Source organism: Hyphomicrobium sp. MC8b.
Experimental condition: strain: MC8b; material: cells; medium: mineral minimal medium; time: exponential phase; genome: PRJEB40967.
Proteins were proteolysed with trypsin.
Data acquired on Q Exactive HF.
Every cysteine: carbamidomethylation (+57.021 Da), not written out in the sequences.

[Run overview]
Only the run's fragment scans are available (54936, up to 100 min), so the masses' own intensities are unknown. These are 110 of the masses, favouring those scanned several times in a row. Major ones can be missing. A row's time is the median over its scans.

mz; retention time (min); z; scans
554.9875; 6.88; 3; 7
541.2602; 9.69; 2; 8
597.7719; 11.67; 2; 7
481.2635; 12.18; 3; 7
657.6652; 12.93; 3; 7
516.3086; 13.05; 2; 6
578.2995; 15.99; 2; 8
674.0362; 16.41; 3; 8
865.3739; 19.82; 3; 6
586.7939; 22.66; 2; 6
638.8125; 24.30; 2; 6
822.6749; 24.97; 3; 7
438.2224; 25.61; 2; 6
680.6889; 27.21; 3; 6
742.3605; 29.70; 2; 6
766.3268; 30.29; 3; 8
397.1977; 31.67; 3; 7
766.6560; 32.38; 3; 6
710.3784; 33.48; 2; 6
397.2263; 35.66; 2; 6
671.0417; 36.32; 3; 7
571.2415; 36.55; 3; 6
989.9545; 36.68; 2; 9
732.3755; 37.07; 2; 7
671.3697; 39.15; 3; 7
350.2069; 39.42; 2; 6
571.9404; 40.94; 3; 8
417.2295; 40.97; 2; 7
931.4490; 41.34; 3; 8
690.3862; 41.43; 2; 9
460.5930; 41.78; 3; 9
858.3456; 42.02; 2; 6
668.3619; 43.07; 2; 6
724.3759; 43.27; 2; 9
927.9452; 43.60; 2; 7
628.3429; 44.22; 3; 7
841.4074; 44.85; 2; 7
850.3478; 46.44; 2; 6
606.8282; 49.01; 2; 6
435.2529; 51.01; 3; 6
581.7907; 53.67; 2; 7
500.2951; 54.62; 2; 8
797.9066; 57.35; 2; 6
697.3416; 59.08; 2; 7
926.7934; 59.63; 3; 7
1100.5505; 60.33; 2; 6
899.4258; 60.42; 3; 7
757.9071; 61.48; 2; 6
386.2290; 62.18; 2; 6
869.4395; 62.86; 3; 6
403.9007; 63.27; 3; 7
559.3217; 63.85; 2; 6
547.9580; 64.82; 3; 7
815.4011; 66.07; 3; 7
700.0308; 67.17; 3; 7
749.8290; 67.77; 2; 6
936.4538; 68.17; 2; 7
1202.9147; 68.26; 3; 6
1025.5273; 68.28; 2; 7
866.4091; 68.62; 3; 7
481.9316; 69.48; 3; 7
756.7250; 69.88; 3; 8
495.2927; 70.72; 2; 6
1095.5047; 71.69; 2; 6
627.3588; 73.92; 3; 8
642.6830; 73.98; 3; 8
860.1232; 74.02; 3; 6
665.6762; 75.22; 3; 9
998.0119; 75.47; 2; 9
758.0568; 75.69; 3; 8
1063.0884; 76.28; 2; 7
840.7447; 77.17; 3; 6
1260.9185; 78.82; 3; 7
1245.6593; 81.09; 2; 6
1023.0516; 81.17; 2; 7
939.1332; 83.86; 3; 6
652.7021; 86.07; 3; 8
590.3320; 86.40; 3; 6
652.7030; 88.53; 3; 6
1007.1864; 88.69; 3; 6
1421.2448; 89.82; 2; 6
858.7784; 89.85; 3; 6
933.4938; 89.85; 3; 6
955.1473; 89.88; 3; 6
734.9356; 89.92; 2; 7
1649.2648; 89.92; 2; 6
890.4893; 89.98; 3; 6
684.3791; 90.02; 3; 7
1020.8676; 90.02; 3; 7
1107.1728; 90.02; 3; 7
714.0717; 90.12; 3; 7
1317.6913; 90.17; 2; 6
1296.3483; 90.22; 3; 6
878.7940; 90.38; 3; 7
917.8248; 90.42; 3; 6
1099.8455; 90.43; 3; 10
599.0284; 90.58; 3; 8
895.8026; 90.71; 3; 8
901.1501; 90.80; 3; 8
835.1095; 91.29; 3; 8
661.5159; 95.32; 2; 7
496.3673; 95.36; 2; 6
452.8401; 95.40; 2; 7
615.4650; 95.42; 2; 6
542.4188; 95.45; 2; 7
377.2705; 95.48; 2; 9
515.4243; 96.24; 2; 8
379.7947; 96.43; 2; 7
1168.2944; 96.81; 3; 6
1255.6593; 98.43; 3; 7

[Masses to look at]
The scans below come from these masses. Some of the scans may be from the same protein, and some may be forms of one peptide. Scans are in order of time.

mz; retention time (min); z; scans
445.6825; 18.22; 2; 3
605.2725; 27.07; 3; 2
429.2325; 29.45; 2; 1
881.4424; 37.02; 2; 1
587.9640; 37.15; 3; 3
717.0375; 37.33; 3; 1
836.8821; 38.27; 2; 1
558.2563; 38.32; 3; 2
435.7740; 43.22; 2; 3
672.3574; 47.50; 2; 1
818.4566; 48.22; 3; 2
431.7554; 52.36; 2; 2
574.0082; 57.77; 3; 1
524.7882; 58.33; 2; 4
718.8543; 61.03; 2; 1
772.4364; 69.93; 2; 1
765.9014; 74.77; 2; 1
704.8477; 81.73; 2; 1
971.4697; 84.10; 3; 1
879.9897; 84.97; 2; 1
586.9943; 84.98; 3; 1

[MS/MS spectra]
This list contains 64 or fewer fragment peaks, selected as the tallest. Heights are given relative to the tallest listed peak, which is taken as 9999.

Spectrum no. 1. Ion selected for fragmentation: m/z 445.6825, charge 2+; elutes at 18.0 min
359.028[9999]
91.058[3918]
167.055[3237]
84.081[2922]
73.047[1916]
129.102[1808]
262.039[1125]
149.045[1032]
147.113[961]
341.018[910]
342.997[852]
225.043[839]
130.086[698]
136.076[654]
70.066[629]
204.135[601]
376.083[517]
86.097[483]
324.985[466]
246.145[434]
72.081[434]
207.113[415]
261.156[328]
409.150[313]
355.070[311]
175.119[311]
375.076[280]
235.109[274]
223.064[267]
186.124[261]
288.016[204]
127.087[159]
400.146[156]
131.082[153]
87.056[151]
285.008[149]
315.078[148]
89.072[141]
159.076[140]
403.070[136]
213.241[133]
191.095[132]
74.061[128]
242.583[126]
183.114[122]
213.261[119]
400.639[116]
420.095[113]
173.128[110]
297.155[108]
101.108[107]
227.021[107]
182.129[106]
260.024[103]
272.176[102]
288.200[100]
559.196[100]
Matches: none found

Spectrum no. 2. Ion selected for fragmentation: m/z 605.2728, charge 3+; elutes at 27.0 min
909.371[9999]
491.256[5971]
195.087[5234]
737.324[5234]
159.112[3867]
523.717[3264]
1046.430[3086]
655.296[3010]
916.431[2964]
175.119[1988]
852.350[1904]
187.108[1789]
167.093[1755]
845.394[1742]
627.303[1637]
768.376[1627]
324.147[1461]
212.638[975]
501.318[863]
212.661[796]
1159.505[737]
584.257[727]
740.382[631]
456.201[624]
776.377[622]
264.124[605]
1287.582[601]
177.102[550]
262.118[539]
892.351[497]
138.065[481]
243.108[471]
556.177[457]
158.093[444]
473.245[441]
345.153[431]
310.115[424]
Matches:
1. HGFNAGALHGDMDQTSR [0.99]
Protein: DEAD-box ATP-dependent RNA helicase RhpA (HYPDE_35323, N0BE01, Hyphomicrobium denitrificans)
Annotated peaks: y1-NH3 158.09, a2 167.09, y1 175.12, b2 195.09, int NAG 243.11, int FN 262.12, b5²⁺ 264.12, int HGD 310.12, b3-H2O 324.15, b4 456.20, y4-H2O 473.25, y4 491.26, y9²⁺ 523.72, b6 584.26, a7 627.30, b7 655.30, y6 737.32, a8 740.38, b8 768.38, y7 852.35, y8-NH3 892.35, y8 909.37, y9 1046.43, y10 1159.51, y12 1287.58

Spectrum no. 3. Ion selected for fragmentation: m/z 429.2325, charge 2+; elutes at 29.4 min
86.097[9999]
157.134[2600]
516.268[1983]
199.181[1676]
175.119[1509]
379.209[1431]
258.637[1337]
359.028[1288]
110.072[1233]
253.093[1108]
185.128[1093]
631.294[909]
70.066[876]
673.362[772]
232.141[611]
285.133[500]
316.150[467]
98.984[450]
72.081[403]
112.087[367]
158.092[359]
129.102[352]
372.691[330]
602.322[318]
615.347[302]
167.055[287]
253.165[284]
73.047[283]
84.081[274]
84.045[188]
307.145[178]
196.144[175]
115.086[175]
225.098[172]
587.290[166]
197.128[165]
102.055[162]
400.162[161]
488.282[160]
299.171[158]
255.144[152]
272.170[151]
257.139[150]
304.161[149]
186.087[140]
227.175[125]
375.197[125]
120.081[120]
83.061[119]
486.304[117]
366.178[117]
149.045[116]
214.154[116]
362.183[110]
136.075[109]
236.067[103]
Matches:
1. LLDHFGR [0.90]
Protein: DEAD-box ATP-dependent RNA helicase RhpA (HYPDE_35323, N0BE01, Hyphomicrobium denitrificans)
Annotated peaks: imm. L/I 86.10, imm. H 110.07, imm. R-NH3 112.09, imm. F 120.08, y1-NH3 158.09, y1 175.12, a2 199.18, int DH-CO 225.10, b2 227.18, y2 232.14, int DH 253.09, int HF-CO 257.14, y4²⁺ 258.64, int HF 285.13, y5-H2O²⁺ 307.15, y5²⁺ 316.15, y3-NH3 362.18, int LDH 366.18, y6²⁺ 372.69, y3 379.21, int DHF 400.16, y4 516.27, y5 631.29

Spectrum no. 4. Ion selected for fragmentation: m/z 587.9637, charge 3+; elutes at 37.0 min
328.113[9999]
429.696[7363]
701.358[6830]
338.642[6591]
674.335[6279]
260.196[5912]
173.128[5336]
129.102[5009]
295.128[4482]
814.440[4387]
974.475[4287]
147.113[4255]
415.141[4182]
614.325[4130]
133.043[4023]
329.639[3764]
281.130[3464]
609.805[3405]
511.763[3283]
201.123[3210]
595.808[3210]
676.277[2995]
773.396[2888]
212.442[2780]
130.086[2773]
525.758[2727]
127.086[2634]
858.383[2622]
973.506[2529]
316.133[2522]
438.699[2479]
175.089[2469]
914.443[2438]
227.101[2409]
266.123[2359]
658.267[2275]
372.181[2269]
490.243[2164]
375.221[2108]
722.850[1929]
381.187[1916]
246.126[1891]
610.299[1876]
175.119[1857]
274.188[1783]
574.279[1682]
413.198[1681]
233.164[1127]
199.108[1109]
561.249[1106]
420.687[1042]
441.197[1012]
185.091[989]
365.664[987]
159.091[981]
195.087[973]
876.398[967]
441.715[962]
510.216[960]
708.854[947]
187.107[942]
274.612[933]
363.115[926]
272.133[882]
Matches:
1. AGHEGHSISLVSPDDLK [0.99]
Protein: a variant or close relative of DEAD-box ATP-dependent RNA helicase RhpA (HYPDE_35323, N0BE01, Hyphomicrobium denitrificans)
Annotated peaks: y1-H2O 129.10, y1-NH3 130.09, y1 147.11, y2 260.20, b3 266.12, b6²⁺ 295.13, int PDD 328.11, b7-H2O²⁺ 329.64, b7²⁺ 338.64, y3 375.22, int SPDD 415.14, b9-H2O²⁺ 429.70, b9²⁺ 438.70, int PDDL 441.20, y4 490.24, b7-H2O 658.27, y6 674.34, b7 676.28, y7 773.40, b9-H2O 858.38, b9 876.40, y9 973.51

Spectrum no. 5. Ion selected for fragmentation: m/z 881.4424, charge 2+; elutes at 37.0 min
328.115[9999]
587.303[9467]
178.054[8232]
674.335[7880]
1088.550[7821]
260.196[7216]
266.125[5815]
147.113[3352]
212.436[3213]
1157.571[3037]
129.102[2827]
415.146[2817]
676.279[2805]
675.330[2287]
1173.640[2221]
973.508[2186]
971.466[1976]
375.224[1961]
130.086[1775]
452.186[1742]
Same neutral mass as scan 4, at another charge and at about the same time. Shared peaks include scan 4's b3, b7, y1, y2, y3 and y6.
Matches:
1. AGHEGHSISLVSPDDLK [0.99]
Protein: a variant or close relative of DEAD-box ATP-dependent RNA helicase RhpA (HYPDE_35323, N0BE01, Hyphomicrobium denitrificans)
Annotated peaks: y1-H2O 129.10, y1-NH3 130.09, y1 147.11, y2 260.20, b3 266.13, int PDD 328.12, y3 375.22, int SPDD 415.15, b5 452.19, y5 587.30, y6 674.34, b7 676.28, b10-H2O 971.47, b11 1088.55, b12-H2O 1157.57, y11 1173.64

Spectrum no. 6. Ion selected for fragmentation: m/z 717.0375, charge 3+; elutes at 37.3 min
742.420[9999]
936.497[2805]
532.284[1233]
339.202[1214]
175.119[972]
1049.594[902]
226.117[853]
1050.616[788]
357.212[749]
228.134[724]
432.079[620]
Matches:
1. DKLNVNGGACALGHPIGATGAR [0.90]
Protein: Beta-ketothiolase (SAMN04488557_3008, A0A1I7NR35, Hyphomicrobium facile)
Annotated peaks: y1 175.12, b2-H2O 226.12, int LN 228.13, b3-H2O 339.20, b3 357.21, y6 532.28, y8 742.42, y10 936.50, y11 1049.59

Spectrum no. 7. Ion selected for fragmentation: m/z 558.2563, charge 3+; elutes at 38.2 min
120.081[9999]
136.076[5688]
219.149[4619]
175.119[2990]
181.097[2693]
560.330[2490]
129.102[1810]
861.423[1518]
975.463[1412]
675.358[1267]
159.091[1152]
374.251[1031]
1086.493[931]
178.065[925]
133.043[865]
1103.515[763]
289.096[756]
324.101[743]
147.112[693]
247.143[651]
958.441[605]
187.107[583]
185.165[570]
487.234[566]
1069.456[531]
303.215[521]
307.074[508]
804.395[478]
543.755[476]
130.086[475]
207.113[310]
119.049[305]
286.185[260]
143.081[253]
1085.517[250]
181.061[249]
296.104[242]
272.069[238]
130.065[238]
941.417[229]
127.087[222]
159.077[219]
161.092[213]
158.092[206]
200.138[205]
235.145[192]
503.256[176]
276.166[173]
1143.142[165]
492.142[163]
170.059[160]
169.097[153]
Matches:
1. FVYCQNGEDWAKR [0.99]
Protein: DEAD-box ATP-dependent RNA helicase RhpA (HYPDE_35323, N0BE01, Hyphomicrobium denitrificans)
Annotated peaks: imm. F 120.08, imm. C(cam) 133.04, imm. Y 136.08, y1-NH3 158.09, imm. W 159.09, y1 175.12, int AK 200.14, a2 219.15, b2 247.14, y2-NH3 286.19, int CQ 289.10, int YC-CO 296.10, y2 303.22, int YC 324.10, y3 374.25, y9-NH3²⁺ 543.76, y4 560.33, y5 675.36, y6 804.40, y7 861.42, y8-NH3 958.44, y8 975.46, y9-H2O 1085.52, y9-NH3 1086.49, y9 1103.52

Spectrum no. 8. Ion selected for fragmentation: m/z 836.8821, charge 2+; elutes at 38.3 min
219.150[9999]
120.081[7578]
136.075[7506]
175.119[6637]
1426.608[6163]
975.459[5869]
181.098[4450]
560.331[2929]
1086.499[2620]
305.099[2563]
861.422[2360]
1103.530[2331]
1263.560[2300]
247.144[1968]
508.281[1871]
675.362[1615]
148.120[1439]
Same neutral mass as scan 7, in a different charge state and at about the same time. The peaks in common include scan 7's b2, y1, y4, y5, y7, y8 and y9.
Matches:
1. FVYCQNGEDWAKR [0.99]
Protein: DEAD-box ATP-dependent RNA helicase RhpA (HYPDE_35323, N0BE01, Hyphomicrobium denitrificans)
Annotated peaks: imm. F 120.08, imm. Y 136.08, y1 175.12, a2 219.15, b2 247.14, y4 560.33, y5 675.36, y7 861.42, y8 975.46, y9-NH3 1086.50, y9 1103.53, y10 1263.56, y11 1426.61

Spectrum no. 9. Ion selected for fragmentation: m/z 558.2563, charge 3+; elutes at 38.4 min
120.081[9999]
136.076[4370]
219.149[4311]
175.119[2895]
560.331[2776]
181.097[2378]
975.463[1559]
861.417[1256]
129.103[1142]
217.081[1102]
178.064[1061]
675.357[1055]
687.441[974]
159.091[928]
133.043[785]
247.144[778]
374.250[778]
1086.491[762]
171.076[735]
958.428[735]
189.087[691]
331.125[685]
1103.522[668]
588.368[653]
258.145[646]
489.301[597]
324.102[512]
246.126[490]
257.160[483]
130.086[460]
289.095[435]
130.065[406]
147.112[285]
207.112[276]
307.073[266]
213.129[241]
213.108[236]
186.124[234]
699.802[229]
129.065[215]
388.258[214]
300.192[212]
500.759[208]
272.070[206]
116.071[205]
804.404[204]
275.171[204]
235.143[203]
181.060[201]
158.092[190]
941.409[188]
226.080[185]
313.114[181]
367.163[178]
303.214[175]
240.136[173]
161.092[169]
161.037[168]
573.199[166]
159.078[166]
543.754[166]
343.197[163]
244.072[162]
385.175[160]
The same precursor as scan 7 and at about the same time. Shared peaks include scan 7's y2, y3, y4, y5, y6, y7, y8 and y9.
Matches:
1. FVYCQNGEDWAKR [0.99]
Protein: DEAD-box ATP-dependent RNA helicase RhpA (HYPDE_35323, N0BE01, Hyphomicrobium denitrificans)
Annotated peaks: imm. F 120.08, imm. C(cam) 133.04, imm. Y 136.08, y1-NH3 158.09, imm. W 159.09, y1 175.12, a2 219.15, b2 247.14, int CQ 289.10, y2 303.21, int YC 324.10, y3 374.25, y9-NH3²⁺ 543.75, y4 560.33, y5 675.36, y6 804.40, y7 861.42, y8-NH3 958.43, y8 975.46, y9-NH3 1086.49, y9 1103.52

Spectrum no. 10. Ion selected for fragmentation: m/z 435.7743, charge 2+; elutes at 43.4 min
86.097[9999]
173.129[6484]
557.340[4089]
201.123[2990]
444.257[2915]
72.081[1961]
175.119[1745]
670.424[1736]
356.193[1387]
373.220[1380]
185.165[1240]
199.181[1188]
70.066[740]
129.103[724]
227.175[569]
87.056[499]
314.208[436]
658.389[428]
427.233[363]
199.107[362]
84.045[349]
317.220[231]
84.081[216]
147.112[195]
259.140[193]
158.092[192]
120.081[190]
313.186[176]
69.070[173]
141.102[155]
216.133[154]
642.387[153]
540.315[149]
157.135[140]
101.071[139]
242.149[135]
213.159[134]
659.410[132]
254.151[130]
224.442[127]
Matches:
1. SLILAPTR [0.99]
Protein: DEAD-box ATP-dependent RNA helicase RhpA (HYPDE_35323, N0BE01, Hyphomicrobium denitrificans)
Annotated peaks: imm. P 70.07, imm. L/I 86.10, y1-NH3 158.09, a2 173.13, y1 175.12, int PT 199.11, int LI-CO 199.18, b2 201.12, int LI 227.18, y2-NH3 259.14, b3 314.21, y3-NH3 356.19, y3 373.22, y4-NH3 427.23, y4 444.26, y5-NH3 540.32, y5 557.34, y6 670.42

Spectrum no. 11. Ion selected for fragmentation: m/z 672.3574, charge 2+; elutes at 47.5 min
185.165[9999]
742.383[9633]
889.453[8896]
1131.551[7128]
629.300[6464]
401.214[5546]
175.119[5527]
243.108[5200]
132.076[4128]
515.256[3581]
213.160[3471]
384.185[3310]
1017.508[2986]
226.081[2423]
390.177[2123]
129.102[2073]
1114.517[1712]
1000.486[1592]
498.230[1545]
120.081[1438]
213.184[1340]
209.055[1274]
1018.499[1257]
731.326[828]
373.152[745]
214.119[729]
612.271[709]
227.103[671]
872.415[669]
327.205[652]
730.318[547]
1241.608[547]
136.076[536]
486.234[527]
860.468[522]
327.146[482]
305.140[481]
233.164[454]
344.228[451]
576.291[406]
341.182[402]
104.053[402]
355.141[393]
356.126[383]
Matches:
1. LVNQFLNNPER [0.99]
Protein: a variant or close relative of DEAD-box ATP-dependent RNA helicase RhpA (HYPDE_35323, N0BE01, Hyphomicrobium denitrificans)
Annotated peaks: imm. F 120.08, y1 175.12, a2 185.17, b2 213.16, int VN 214.12, int PE 227.10, int NQ 243.11, b3 327.21, y3-NH3 384.19, int NQF 390.18, y3 401.21, y4-NH3 498.23, y4 515.26, y5-NH3 612.27, y5 629.30, y6 742.38, y7 889.45, y8-NH3 1000.49, y8 1017.51, y9-NH3 1114.52, y9 1131.55

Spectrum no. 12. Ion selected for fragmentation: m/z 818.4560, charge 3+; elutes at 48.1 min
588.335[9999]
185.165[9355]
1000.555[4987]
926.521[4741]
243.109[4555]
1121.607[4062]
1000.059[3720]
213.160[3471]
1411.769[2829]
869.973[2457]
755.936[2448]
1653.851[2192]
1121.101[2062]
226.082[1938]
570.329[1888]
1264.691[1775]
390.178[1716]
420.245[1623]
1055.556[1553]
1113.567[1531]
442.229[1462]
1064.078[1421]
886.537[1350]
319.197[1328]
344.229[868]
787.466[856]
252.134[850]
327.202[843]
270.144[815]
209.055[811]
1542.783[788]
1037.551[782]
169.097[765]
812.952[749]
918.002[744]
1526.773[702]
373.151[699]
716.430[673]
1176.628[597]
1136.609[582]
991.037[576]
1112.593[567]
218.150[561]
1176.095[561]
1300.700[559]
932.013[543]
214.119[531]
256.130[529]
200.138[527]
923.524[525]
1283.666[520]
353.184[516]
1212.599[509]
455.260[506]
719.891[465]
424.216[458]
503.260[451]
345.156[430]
Matches:
1. LVNQFLNNPERIEVAKPATTAK [0.99]
Protein: a variant or close relative of DEAD-box ATP-dependent RNA helicase RhpA (HYPDE_35323, N0BE01, Hyphomicrobium denitrificans)
Annotated peaks: int PA 169.10, a2 185.17, y2-H2O 200.14, b2 213.16, int VN 214.12, y2 218.15, int NQ 243.11, int PAT-H2O 252.13, int PAT 270.14, y3 319.20, b3 327.20, int NQF 390.18, y4 420.25, int PATTA 442.23, b4 455.26, int NQFL 503.26, y6-H2O 570.33, y6 588.34, y7 716.43, b12²⁺ 719.89, y14²⁺ 755.94, y8 787.47, y15²⁺ 812.95, y16²⁺ 869.97, y9 886.54, y17-NH3²⁺ 918.00, y17²⁺ 926.52, y18-H2O²⁺ 991.04, y18²⁺ 1000.06, y18²⁺+i 1000.56, y19-NH3²⁺ 1055.56, y19²⁺ 1064.08, y20-NH3²⁺ 1112.59, y20²⁺ 1121.10, y20²⁺+i 1121.61

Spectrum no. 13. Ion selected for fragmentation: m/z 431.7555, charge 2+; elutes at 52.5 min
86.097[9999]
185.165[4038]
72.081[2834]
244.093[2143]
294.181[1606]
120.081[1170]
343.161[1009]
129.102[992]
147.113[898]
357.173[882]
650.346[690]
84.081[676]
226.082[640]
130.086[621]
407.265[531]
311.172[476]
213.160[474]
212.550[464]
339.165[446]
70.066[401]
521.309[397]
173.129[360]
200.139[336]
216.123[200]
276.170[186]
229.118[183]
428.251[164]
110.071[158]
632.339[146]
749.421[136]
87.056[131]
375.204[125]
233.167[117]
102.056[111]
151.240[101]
Matches:
1. LVDQFLK [0.40]
2. LVDQLFK [0.05]
Protein: DEAD-box ATP-dependent RNA helicase RhpA (HYPDE_35323, N0BE01, Hyphomicrobium denitrificans), if the peptide is right
Annotated peaks for the first candidate: imm. V 72.08, imm. K-NH3 84.08, imm. L/I 86.10, imm. F 120.08, y1-H2O 129.10, y1-NH3 130.09, y1 147.11, a2 185.17, b2 213.16, int DQ 244.09, int VDQ 343.16, y3 407.27, y5-H2O 632.34, y5 650.35, y6 749.42

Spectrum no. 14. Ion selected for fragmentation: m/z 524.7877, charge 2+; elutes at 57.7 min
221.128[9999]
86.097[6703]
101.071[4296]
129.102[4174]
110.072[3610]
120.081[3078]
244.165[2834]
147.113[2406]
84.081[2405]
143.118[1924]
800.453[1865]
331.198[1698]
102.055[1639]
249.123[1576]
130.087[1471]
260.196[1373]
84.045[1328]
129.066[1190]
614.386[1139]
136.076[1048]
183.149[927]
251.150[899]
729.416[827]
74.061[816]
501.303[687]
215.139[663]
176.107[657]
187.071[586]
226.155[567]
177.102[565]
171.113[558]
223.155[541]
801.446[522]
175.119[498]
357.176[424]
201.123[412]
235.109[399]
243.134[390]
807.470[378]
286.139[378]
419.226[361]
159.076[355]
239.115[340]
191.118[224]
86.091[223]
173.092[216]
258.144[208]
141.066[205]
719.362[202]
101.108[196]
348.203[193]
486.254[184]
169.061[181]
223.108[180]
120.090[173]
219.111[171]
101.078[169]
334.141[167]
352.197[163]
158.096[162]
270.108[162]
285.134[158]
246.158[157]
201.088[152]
Matches:
1. TFADLGLSPK [0.99]
Protein: DEAD-box ATP-dependent RNA helicase RhpA (HYPDE_35323, N0BE01, Hyphomicrobium denitrificans)
Annotated peaks: a1 74.06, imm. K-NH3 84.08, imm. L/I 86.10, imm. K 101.11, imm. F 120.08, y1-H2O 129.10, y1-NH3 130.09, int LG-CO 143.12, y1 147.11, int AD-CO 159.08, int LG 171.11, int AD 187.07, int FA-CO 191.12, int LS 201.12, int FA 219.11, a2 221.13, y2-H2O 226.16, y2 244.17, b2 249.12, int GLS 258.14, int DLG 286.14, y3 331.20, int FAD 334.14, int ADLG 357.18, y5 501.30, y6 614.39, y7 729.42, y8 800.45

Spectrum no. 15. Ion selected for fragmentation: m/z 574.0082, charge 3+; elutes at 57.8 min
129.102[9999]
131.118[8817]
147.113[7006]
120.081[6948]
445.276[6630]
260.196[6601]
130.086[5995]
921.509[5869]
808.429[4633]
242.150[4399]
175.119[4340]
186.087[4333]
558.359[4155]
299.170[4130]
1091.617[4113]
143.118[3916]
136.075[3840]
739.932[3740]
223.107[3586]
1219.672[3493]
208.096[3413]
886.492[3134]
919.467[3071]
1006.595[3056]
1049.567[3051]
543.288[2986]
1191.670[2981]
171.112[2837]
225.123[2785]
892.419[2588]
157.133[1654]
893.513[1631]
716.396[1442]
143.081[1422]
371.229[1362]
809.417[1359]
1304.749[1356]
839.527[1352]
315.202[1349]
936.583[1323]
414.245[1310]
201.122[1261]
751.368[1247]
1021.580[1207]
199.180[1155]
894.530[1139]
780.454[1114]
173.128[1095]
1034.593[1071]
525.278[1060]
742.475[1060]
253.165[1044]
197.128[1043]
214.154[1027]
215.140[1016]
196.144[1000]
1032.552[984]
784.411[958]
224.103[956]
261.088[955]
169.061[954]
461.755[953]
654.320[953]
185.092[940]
Matches: unidentified

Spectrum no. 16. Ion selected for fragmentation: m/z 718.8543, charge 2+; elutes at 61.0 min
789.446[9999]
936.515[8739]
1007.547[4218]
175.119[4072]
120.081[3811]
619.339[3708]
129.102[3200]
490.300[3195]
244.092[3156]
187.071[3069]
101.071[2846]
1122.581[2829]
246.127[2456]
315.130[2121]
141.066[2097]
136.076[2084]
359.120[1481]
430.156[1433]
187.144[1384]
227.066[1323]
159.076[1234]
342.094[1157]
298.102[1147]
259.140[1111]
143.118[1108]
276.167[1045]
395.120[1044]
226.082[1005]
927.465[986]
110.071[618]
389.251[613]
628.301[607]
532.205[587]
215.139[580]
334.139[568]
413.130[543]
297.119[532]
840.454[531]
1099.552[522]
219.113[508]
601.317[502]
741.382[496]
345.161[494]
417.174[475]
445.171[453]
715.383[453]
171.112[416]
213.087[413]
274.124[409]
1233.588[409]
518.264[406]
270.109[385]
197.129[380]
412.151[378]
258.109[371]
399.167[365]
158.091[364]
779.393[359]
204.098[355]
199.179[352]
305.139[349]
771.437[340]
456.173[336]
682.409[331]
Matches:
1. ADQDAFAVETLTR [0.99]
Protein: Beta-ketothiolase (SAMN04488557_3008, A0A1I7NR35, Hyphomicrobium facile)
Annotated peaks: imm. Q 101.07, imm. F 120.08, int AV-CO 143.12, y1-NH3 158.09, a2 159.08, int AV 171.11, y1 175.12, b2 187.07, int TL-CO 187.14, int TL-H2O 197.13, int TL 215.14, int AF 219.11, int DQ 244.09, y2-NH3 259.14, y2 276.17, b3-H2O 297.12, b3-NH3 298.10, b3 315.13, int DAF 334.14, int DQD 359.12, y3 389.25, b4-H2O 412.15, b4-NH3 413.13, b4 430.16, y4 490.30, y5 619.34, y7-H2O 771.44, y7 789.45, y8 936.52, y9 1007.55, y10 1122.58

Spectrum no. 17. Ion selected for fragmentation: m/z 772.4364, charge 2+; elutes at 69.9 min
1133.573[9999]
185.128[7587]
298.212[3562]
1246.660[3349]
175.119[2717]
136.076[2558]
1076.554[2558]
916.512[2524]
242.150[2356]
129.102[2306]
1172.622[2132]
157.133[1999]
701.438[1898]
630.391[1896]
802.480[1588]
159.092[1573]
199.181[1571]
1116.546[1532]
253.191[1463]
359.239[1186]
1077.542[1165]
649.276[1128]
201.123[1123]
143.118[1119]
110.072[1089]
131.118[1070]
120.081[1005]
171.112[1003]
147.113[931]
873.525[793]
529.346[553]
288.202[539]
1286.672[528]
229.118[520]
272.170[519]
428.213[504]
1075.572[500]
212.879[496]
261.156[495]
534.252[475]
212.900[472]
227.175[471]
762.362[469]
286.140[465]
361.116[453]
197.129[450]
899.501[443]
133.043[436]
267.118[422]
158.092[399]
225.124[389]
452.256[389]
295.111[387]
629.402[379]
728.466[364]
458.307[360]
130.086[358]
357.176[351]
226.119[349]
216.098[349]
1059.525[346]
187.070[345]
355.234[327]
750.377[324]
Matches:
1. LALLGCNTATAVALR [0.99]
Protein: Glutamate racemase (SAMN04488557_3441, A0A1I7NTQ0, Hyphomicrobium facile)
Annotated peaks: imm. C(cam) 133.04, a2 157.13, y1-NH3 158.09, y1 175.12, b2 185.13, int LL-CO 199.18, int NT 216.10, int LL 227.18, int AVA 242.15, y2 288.20, b3 298.21, int ALLG 355.23, y3 359.24, y4 458.31, y5 529.35, y6 630.39, y7 701.44, y8 802.48, y9-NH3 899.50, y9 916.51, y10-NH3 1059.53, y10 1076.55, y11-NH3 1116.55, y11 1133.57, y12 1246.66
Probably mixed in: GIDAALLQLDGTDNK (2+, m/z 772.40): y1 147.11, b2 171.11, y2 261.16, b3 286.14, b4 357.18, b5 428.21, y5 534.25, y6 649.28, y7 762.36

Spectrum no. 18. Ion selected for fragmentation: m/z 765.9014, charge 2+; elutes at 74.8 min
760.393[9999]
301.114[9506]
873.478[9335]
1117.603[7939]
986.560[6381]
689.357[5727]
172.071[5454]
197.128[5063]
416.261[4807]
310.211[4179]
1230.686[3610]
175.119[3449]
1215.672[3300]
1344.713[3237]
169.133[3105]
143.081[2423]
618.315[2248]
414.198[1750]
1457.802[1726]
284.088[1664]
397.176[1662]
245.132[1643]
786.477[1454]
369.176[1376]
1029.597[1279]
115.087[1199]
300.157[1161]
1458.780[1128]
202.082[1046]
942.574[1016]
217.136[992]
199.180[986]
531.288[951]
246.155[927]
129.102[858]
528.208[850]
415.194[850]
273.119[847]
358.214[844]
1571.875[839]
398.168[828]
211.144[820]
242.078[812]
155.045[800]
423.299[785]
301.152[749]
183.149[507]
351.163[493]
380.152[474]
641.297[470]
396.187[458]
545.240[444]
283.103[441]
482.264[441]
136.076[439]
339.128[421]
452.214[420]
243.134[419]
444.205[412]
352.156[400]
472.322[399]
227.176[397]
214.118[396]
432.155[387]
Matches:
1. NGEIMLLAASDVAAR [0.99]
Protein: DEAD-box ATP-dependent RNA helicase RhpA (HYPDE_35323, N0BE01, Hyphomicrobium denitrificans)
Annotated peaks: int AA-CO 115.09, int AA 143.08, b2-NH3 155.05, b2 172.07, y1 175.12, int LL-CO 199.18, int IM-CO 217.14, int LL 227.18, int EI 243.13, int IM 245.13, y2 246.16, a3 273.12, b3-H2O 283.10, b3-NH3 284.09, int GEI 300.16, b3 301.11, int IML 358.21, b4-H2O 396.19, b4-NH3 397.18, b4 414.20, y4 416.26, b5-NH3 528.21, y5 531.29, b5 545.24, y6 618.32, b6-NH3 641.30, y7 689.36, y8 760.39, y9 873.48, y10 986.56, y11 1117.60, y12 1230.69

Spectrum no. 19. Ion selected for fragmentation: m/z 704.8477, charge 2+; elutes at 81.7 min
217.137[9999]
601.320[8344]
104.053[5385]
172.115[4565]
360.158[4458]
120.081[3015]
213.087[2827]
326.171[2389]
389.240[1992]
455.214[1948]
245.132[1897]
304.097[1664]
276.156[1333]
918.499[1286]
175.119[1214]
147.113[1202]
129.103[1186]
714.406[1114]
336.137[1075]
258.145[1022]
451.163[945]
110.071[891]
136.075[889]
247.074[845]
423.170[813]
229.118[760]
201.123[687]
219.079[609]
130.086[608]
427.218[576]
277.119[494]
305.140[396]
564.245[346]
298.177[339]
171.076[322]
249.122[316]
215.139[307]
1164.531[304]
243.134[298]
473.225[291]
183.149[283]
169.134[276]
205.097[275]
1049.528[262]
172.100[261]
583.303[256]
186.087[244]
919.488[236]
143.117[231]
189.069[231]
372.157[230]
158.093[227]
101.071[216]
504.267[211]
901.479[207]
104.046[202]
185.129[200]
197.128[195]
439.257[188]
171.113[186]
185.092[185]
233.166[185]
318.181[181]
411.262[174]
Matches:
1. MLDMGFIPDIEK [0.99]
Protein: DEAD-box ATP-dependent RNA helicase RhpA (HYPDE_35323, N0BE01, Hyphomicrobium denitrificans)
Annotated peaks: imm. M 104.05, imm. F 120.08, y1-H2O 129.10, y1-NH3 130.09, y1 147.11, int PD-CO 185.09, int MG 189.07, int LD-CO 201.12, int GF 205.10, int PD 213.09, int IE-CO 215.14, a2 217.14, int DM-CO 219.08, int LD 229.12, int IE 243.13, b2 245.13, int DM 247.07, y2-H2O 258.15, y2 276.16, int DMG 304.10, int GFI 318.18, int IPD 326.17, int MGF 336.14, b3 360.16, y3 389.24, int IPDI 439.26, int DMGF 451.16, int PDIE 455.21, y4 504.27, y5-H2O 583.30, y5 601.32, y6 714.41, y8 918.50, y9 1049.53

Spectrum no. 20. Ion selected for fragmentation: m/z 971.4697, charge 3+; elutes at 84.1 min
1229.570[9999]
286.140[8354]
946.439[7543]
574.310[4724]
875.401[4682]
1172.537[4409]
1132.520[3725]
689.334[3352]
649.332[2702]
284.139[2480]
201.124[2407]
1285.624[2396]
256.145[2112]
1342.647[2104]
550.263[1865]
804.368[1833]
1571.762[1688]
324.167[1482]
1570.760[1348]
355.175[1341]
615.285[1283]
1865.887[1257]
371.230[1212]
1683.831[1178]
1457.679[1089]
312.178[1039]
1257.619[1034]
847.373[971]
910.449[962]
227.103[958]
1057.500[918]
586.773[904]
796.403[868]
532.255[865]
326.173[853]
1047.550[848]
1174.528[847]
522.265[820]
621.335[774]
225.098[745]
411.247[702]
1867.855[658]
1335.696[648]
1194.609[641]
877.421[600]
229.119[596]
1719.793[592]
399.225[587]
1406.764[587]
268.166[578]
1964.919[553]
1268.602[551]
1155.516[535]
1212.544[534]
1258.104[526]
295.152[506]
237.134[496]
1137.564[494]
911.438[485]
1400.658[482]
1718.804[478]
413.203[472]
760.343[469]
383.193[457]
Matches:
1. GLDIPEVSHVFNFDLPWAADDYVHR [0.99]
Protein: a variant or close relative of DEAD-box ATP-dependent RNA helicase RhpA (HYPDE_35323, N0BE01, Hyphomicrobium denitrificans)
Annotated peaks: int LD-CO 201.12, int SH 225.10, int PE 227.10, int LD 229.12, int HV 237.13, int PW-CO 256.15, int PW 284.14, b3 286.14, y2-NH3 295.15, y2 312.18, int VSH 324.17, int DIP 326.17, int PWA 355.18, a4 371.23, b4 399.23, y3 411.25, int PEVS 413.20, int PEVSH 550.26, y4 574.31, y10²⁺ 615.29, int PEVSHV 649.33, y5 689.33, y6 804.37, y7 875.40, y8 946.44, b10 1047.55, y9 1132.52, b11 1194.61, y10-NH3 1212.54, y10 1229.57, y21²⁺ 1257.62, y11 1342.65, y12 1457.68, b14 1570.76, b14+i 1571.76, b15 1683.83, y14 1718.80, y14+i 1719.79, y15 1865.89, y16 1964.92

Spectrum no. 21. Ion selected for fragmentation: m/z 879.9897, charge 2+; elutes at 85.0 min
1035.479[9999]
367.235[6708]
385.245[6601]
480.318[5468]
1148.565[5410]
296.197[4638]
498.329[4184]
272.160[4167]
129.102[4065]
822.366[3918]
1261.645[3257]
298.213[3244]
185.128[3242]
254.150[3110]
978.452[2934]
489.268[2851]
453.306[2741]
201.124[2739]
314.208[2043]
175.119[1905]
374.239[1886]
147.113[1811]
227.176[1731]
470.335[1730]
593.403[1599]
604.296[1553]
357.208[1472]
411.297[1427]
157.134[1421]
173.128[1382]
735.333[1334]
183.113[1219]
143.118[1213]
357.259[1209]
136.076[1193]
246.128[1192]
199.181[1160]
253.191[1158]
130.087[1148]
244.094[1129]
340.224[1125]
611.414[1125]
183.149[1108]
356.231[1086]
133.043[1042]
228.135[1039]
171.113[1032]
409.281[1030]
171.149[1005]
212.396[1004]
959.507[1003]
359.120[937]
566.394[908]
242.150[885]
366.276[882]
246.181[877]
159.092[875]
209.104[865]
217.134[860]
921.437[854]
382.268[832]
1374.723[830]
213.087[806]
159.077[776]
Matches:
1. LSLALLIGGVSMDDQVK [0.99]
Protein: DEAD-box ATP-dependent RNA helicase RhpA (HYPDE_35323, N0BE01, Hyphomicrobium denitrificans)
Annotated peaks: y1-H2O 129.10, y1-NH3 130.09, int IG-CO 143.12, y1 147.11, int LA-CO 157.13, int IG 171.11, a2 173.13, b2-H2O 183.11, int LA 185.13, int LL-CO 199.18, b2 201.12, int LL 227.18, int QV 228.14, int DQ 244.09, y2 246.18, int SLA-H2O 254.15, int SLA 272.16, b3-H2O 296.20, int LAL 298.21, b3 314.21, y3-H2O 356.23, int DDQ 359.12, b4-H2O 367.24, y3 374.24, b4 385.25, int LALL 411.30, a5 470.34, b5-H2O 480.32, y4 489.27, b5 498.33, b6-H2O 593.40, y5 604.30, b6 611.41, y6 735.33, y7 822.37, y8 921.44, y9 978.45, y10 1035.48, y11 1148.57, y12 1261.65, y13 1374.72

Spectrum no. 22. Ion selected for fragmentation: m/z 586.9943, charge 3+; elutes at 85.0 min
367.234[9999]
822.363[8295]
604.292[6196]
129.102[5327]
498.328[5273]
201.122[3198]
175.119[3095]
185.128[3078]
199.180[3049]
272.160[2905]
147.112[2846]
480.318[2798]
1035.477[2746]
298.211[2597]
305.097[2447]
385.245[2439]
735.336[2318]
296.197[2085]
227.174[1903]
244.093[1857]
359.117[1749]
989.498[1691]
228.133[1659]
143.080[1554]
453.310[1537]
Same neutral mass as scan 21, in a different charge state and at about the same time. Recurring here: scan 21's b2, b4, b5, y1, y5, y6, y7 and y10.
Matches:
1. LSLALLIGGVSMDDQVK [0.99]
Protein: DEAD-box ATP-dependent RNA helicase RhpA (HYPDE_35323, N0BE01, Hyphomicrobium denitrificans)
Annotated peaks: y1-H2O 129.10, y1 147.11, int LA 185.13, int LL-CO 199.18, b2 201.12, int LL 227.17, int QV 228.13, int DQ 244.09, int SLA 272.16, b3-H2O 296.20, int LAL 298.21, int DDQ 359.12, b4-H2O 367.23, b4 385.25, b5-H2O 480.32, b5 498.33, y5 604.29, y6 735.34, y7 822.36, y10 1035.48

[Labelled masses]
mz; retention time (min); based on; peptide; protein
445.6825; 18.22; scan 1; unassigned; -
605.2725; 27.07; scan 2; HGFNAGALHGDMDQTSR; DEAD-box ATP-dependent RNA helicase RhpA (N0BE01)
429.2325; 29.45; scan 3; LLDHFGR; DEAD-box ATP-dependent RNA helicase RhpA (N0BE01)
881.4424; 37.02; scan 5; AGHEGHSISLVSPDDLK; a variant or close relative of DEAD-box ATP-dependent RNA helicase RhpA (N0BE01)
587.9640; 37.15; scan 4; AGHEGHSISLVSPDDLK; a variant or close relative of DEAD-box ATP-dependent RNA helicase RhpA (N0BE01)
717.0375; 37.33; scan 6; DKLNVNGGACALGHPIGATGAR; Beta-ketothiolase (A0A1I7NR35)
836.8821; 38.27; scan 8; FVYCQNGEDWAKR; DEAD-box ATP-dependent RNA helicase RhpA (N0BE01)
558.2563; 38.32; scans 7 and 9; FVYCQNGEDWAKR; DEAD-box ATP-dependent RNA helicase RhpA (N0BE01)
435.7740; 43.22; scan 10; SLILAPTR; DEAD-box ATP-dependent RNA helicase RhpA (N0BE01)
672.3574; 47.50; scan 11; LVNQFLNNPER; a variant or close relative of DEAD-box ATP-dependent RNA helicase RhpA (N0BE01)
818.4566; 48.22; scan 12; LVNQFLNNPERIEVAKPATTAK; a variant or close relative of DEAD-box ATP-dependent RNA helicase RhpA (N0BE01)
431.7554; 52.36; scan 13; LVDQFLK (only a guess); DEAD-box ATP-dependent RNA helicase RhpA (N0BE01), if the peptide is right
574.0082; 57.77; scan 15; unassigned; -
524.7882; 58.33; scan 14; TFADLGLSPK; DEAD-box ATP-dependent RNA helicase RhpA (N0BE01)
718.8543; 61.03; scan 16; ADQDAFAVETLTR; Beta-ketothiolase (A0A1I7NR35)
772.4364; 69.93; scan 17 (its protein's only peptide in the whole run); LALLGCNTATAVALR; Glutamate racemase (A0A1I7NTQ0) (rests on one peptide)
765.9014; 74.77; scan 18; NGEIMLLAASDVAAR; DEAD-box ATP-dependent RNA helicase RhpA (N0BE01)
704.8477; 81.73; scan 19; MLDMGFIPDIEK; DEAD-box ATP-dependent RNA helicase RhpA (N0BE01)
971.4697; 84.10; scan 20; GLDIPEVSHVFNFDLPWAADDYVHR; a variant or close relative of DEAD-box ATP-dependent RNA helicase RhpA (N0BE01)
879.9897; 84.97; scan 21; LSLALLIGGVSMDDQVK; DEAD-box ATP-dependent RNA helicase RhpA (N0BE01)
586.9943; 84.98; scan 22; LSLALLIGGVSMDDQVK; DEAD-box ATP-dependent RNA helicase RhpA (N0BE01)

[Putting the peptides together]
- Scans 2, 3, 4, 5, 7, 8, 9, 10, 11, 12, 14, 18, 19, 20, 21 and 22: 12 peptides of DEAD-box ATP-dependent RNA helicase RhpA (HYPDE_35323, N0BE01, Hyphomicrobium denitrificans) or of its close relatives. Scan 13 may belong here too.
- Scans 6 and 16: 2 peptides of Beta-ketothiolase (SAMN04488557_3008, A0A1I7NR35, Hyphomicrobium facile). These scans cover residues 176-188 and 337-358 of its 396 residues.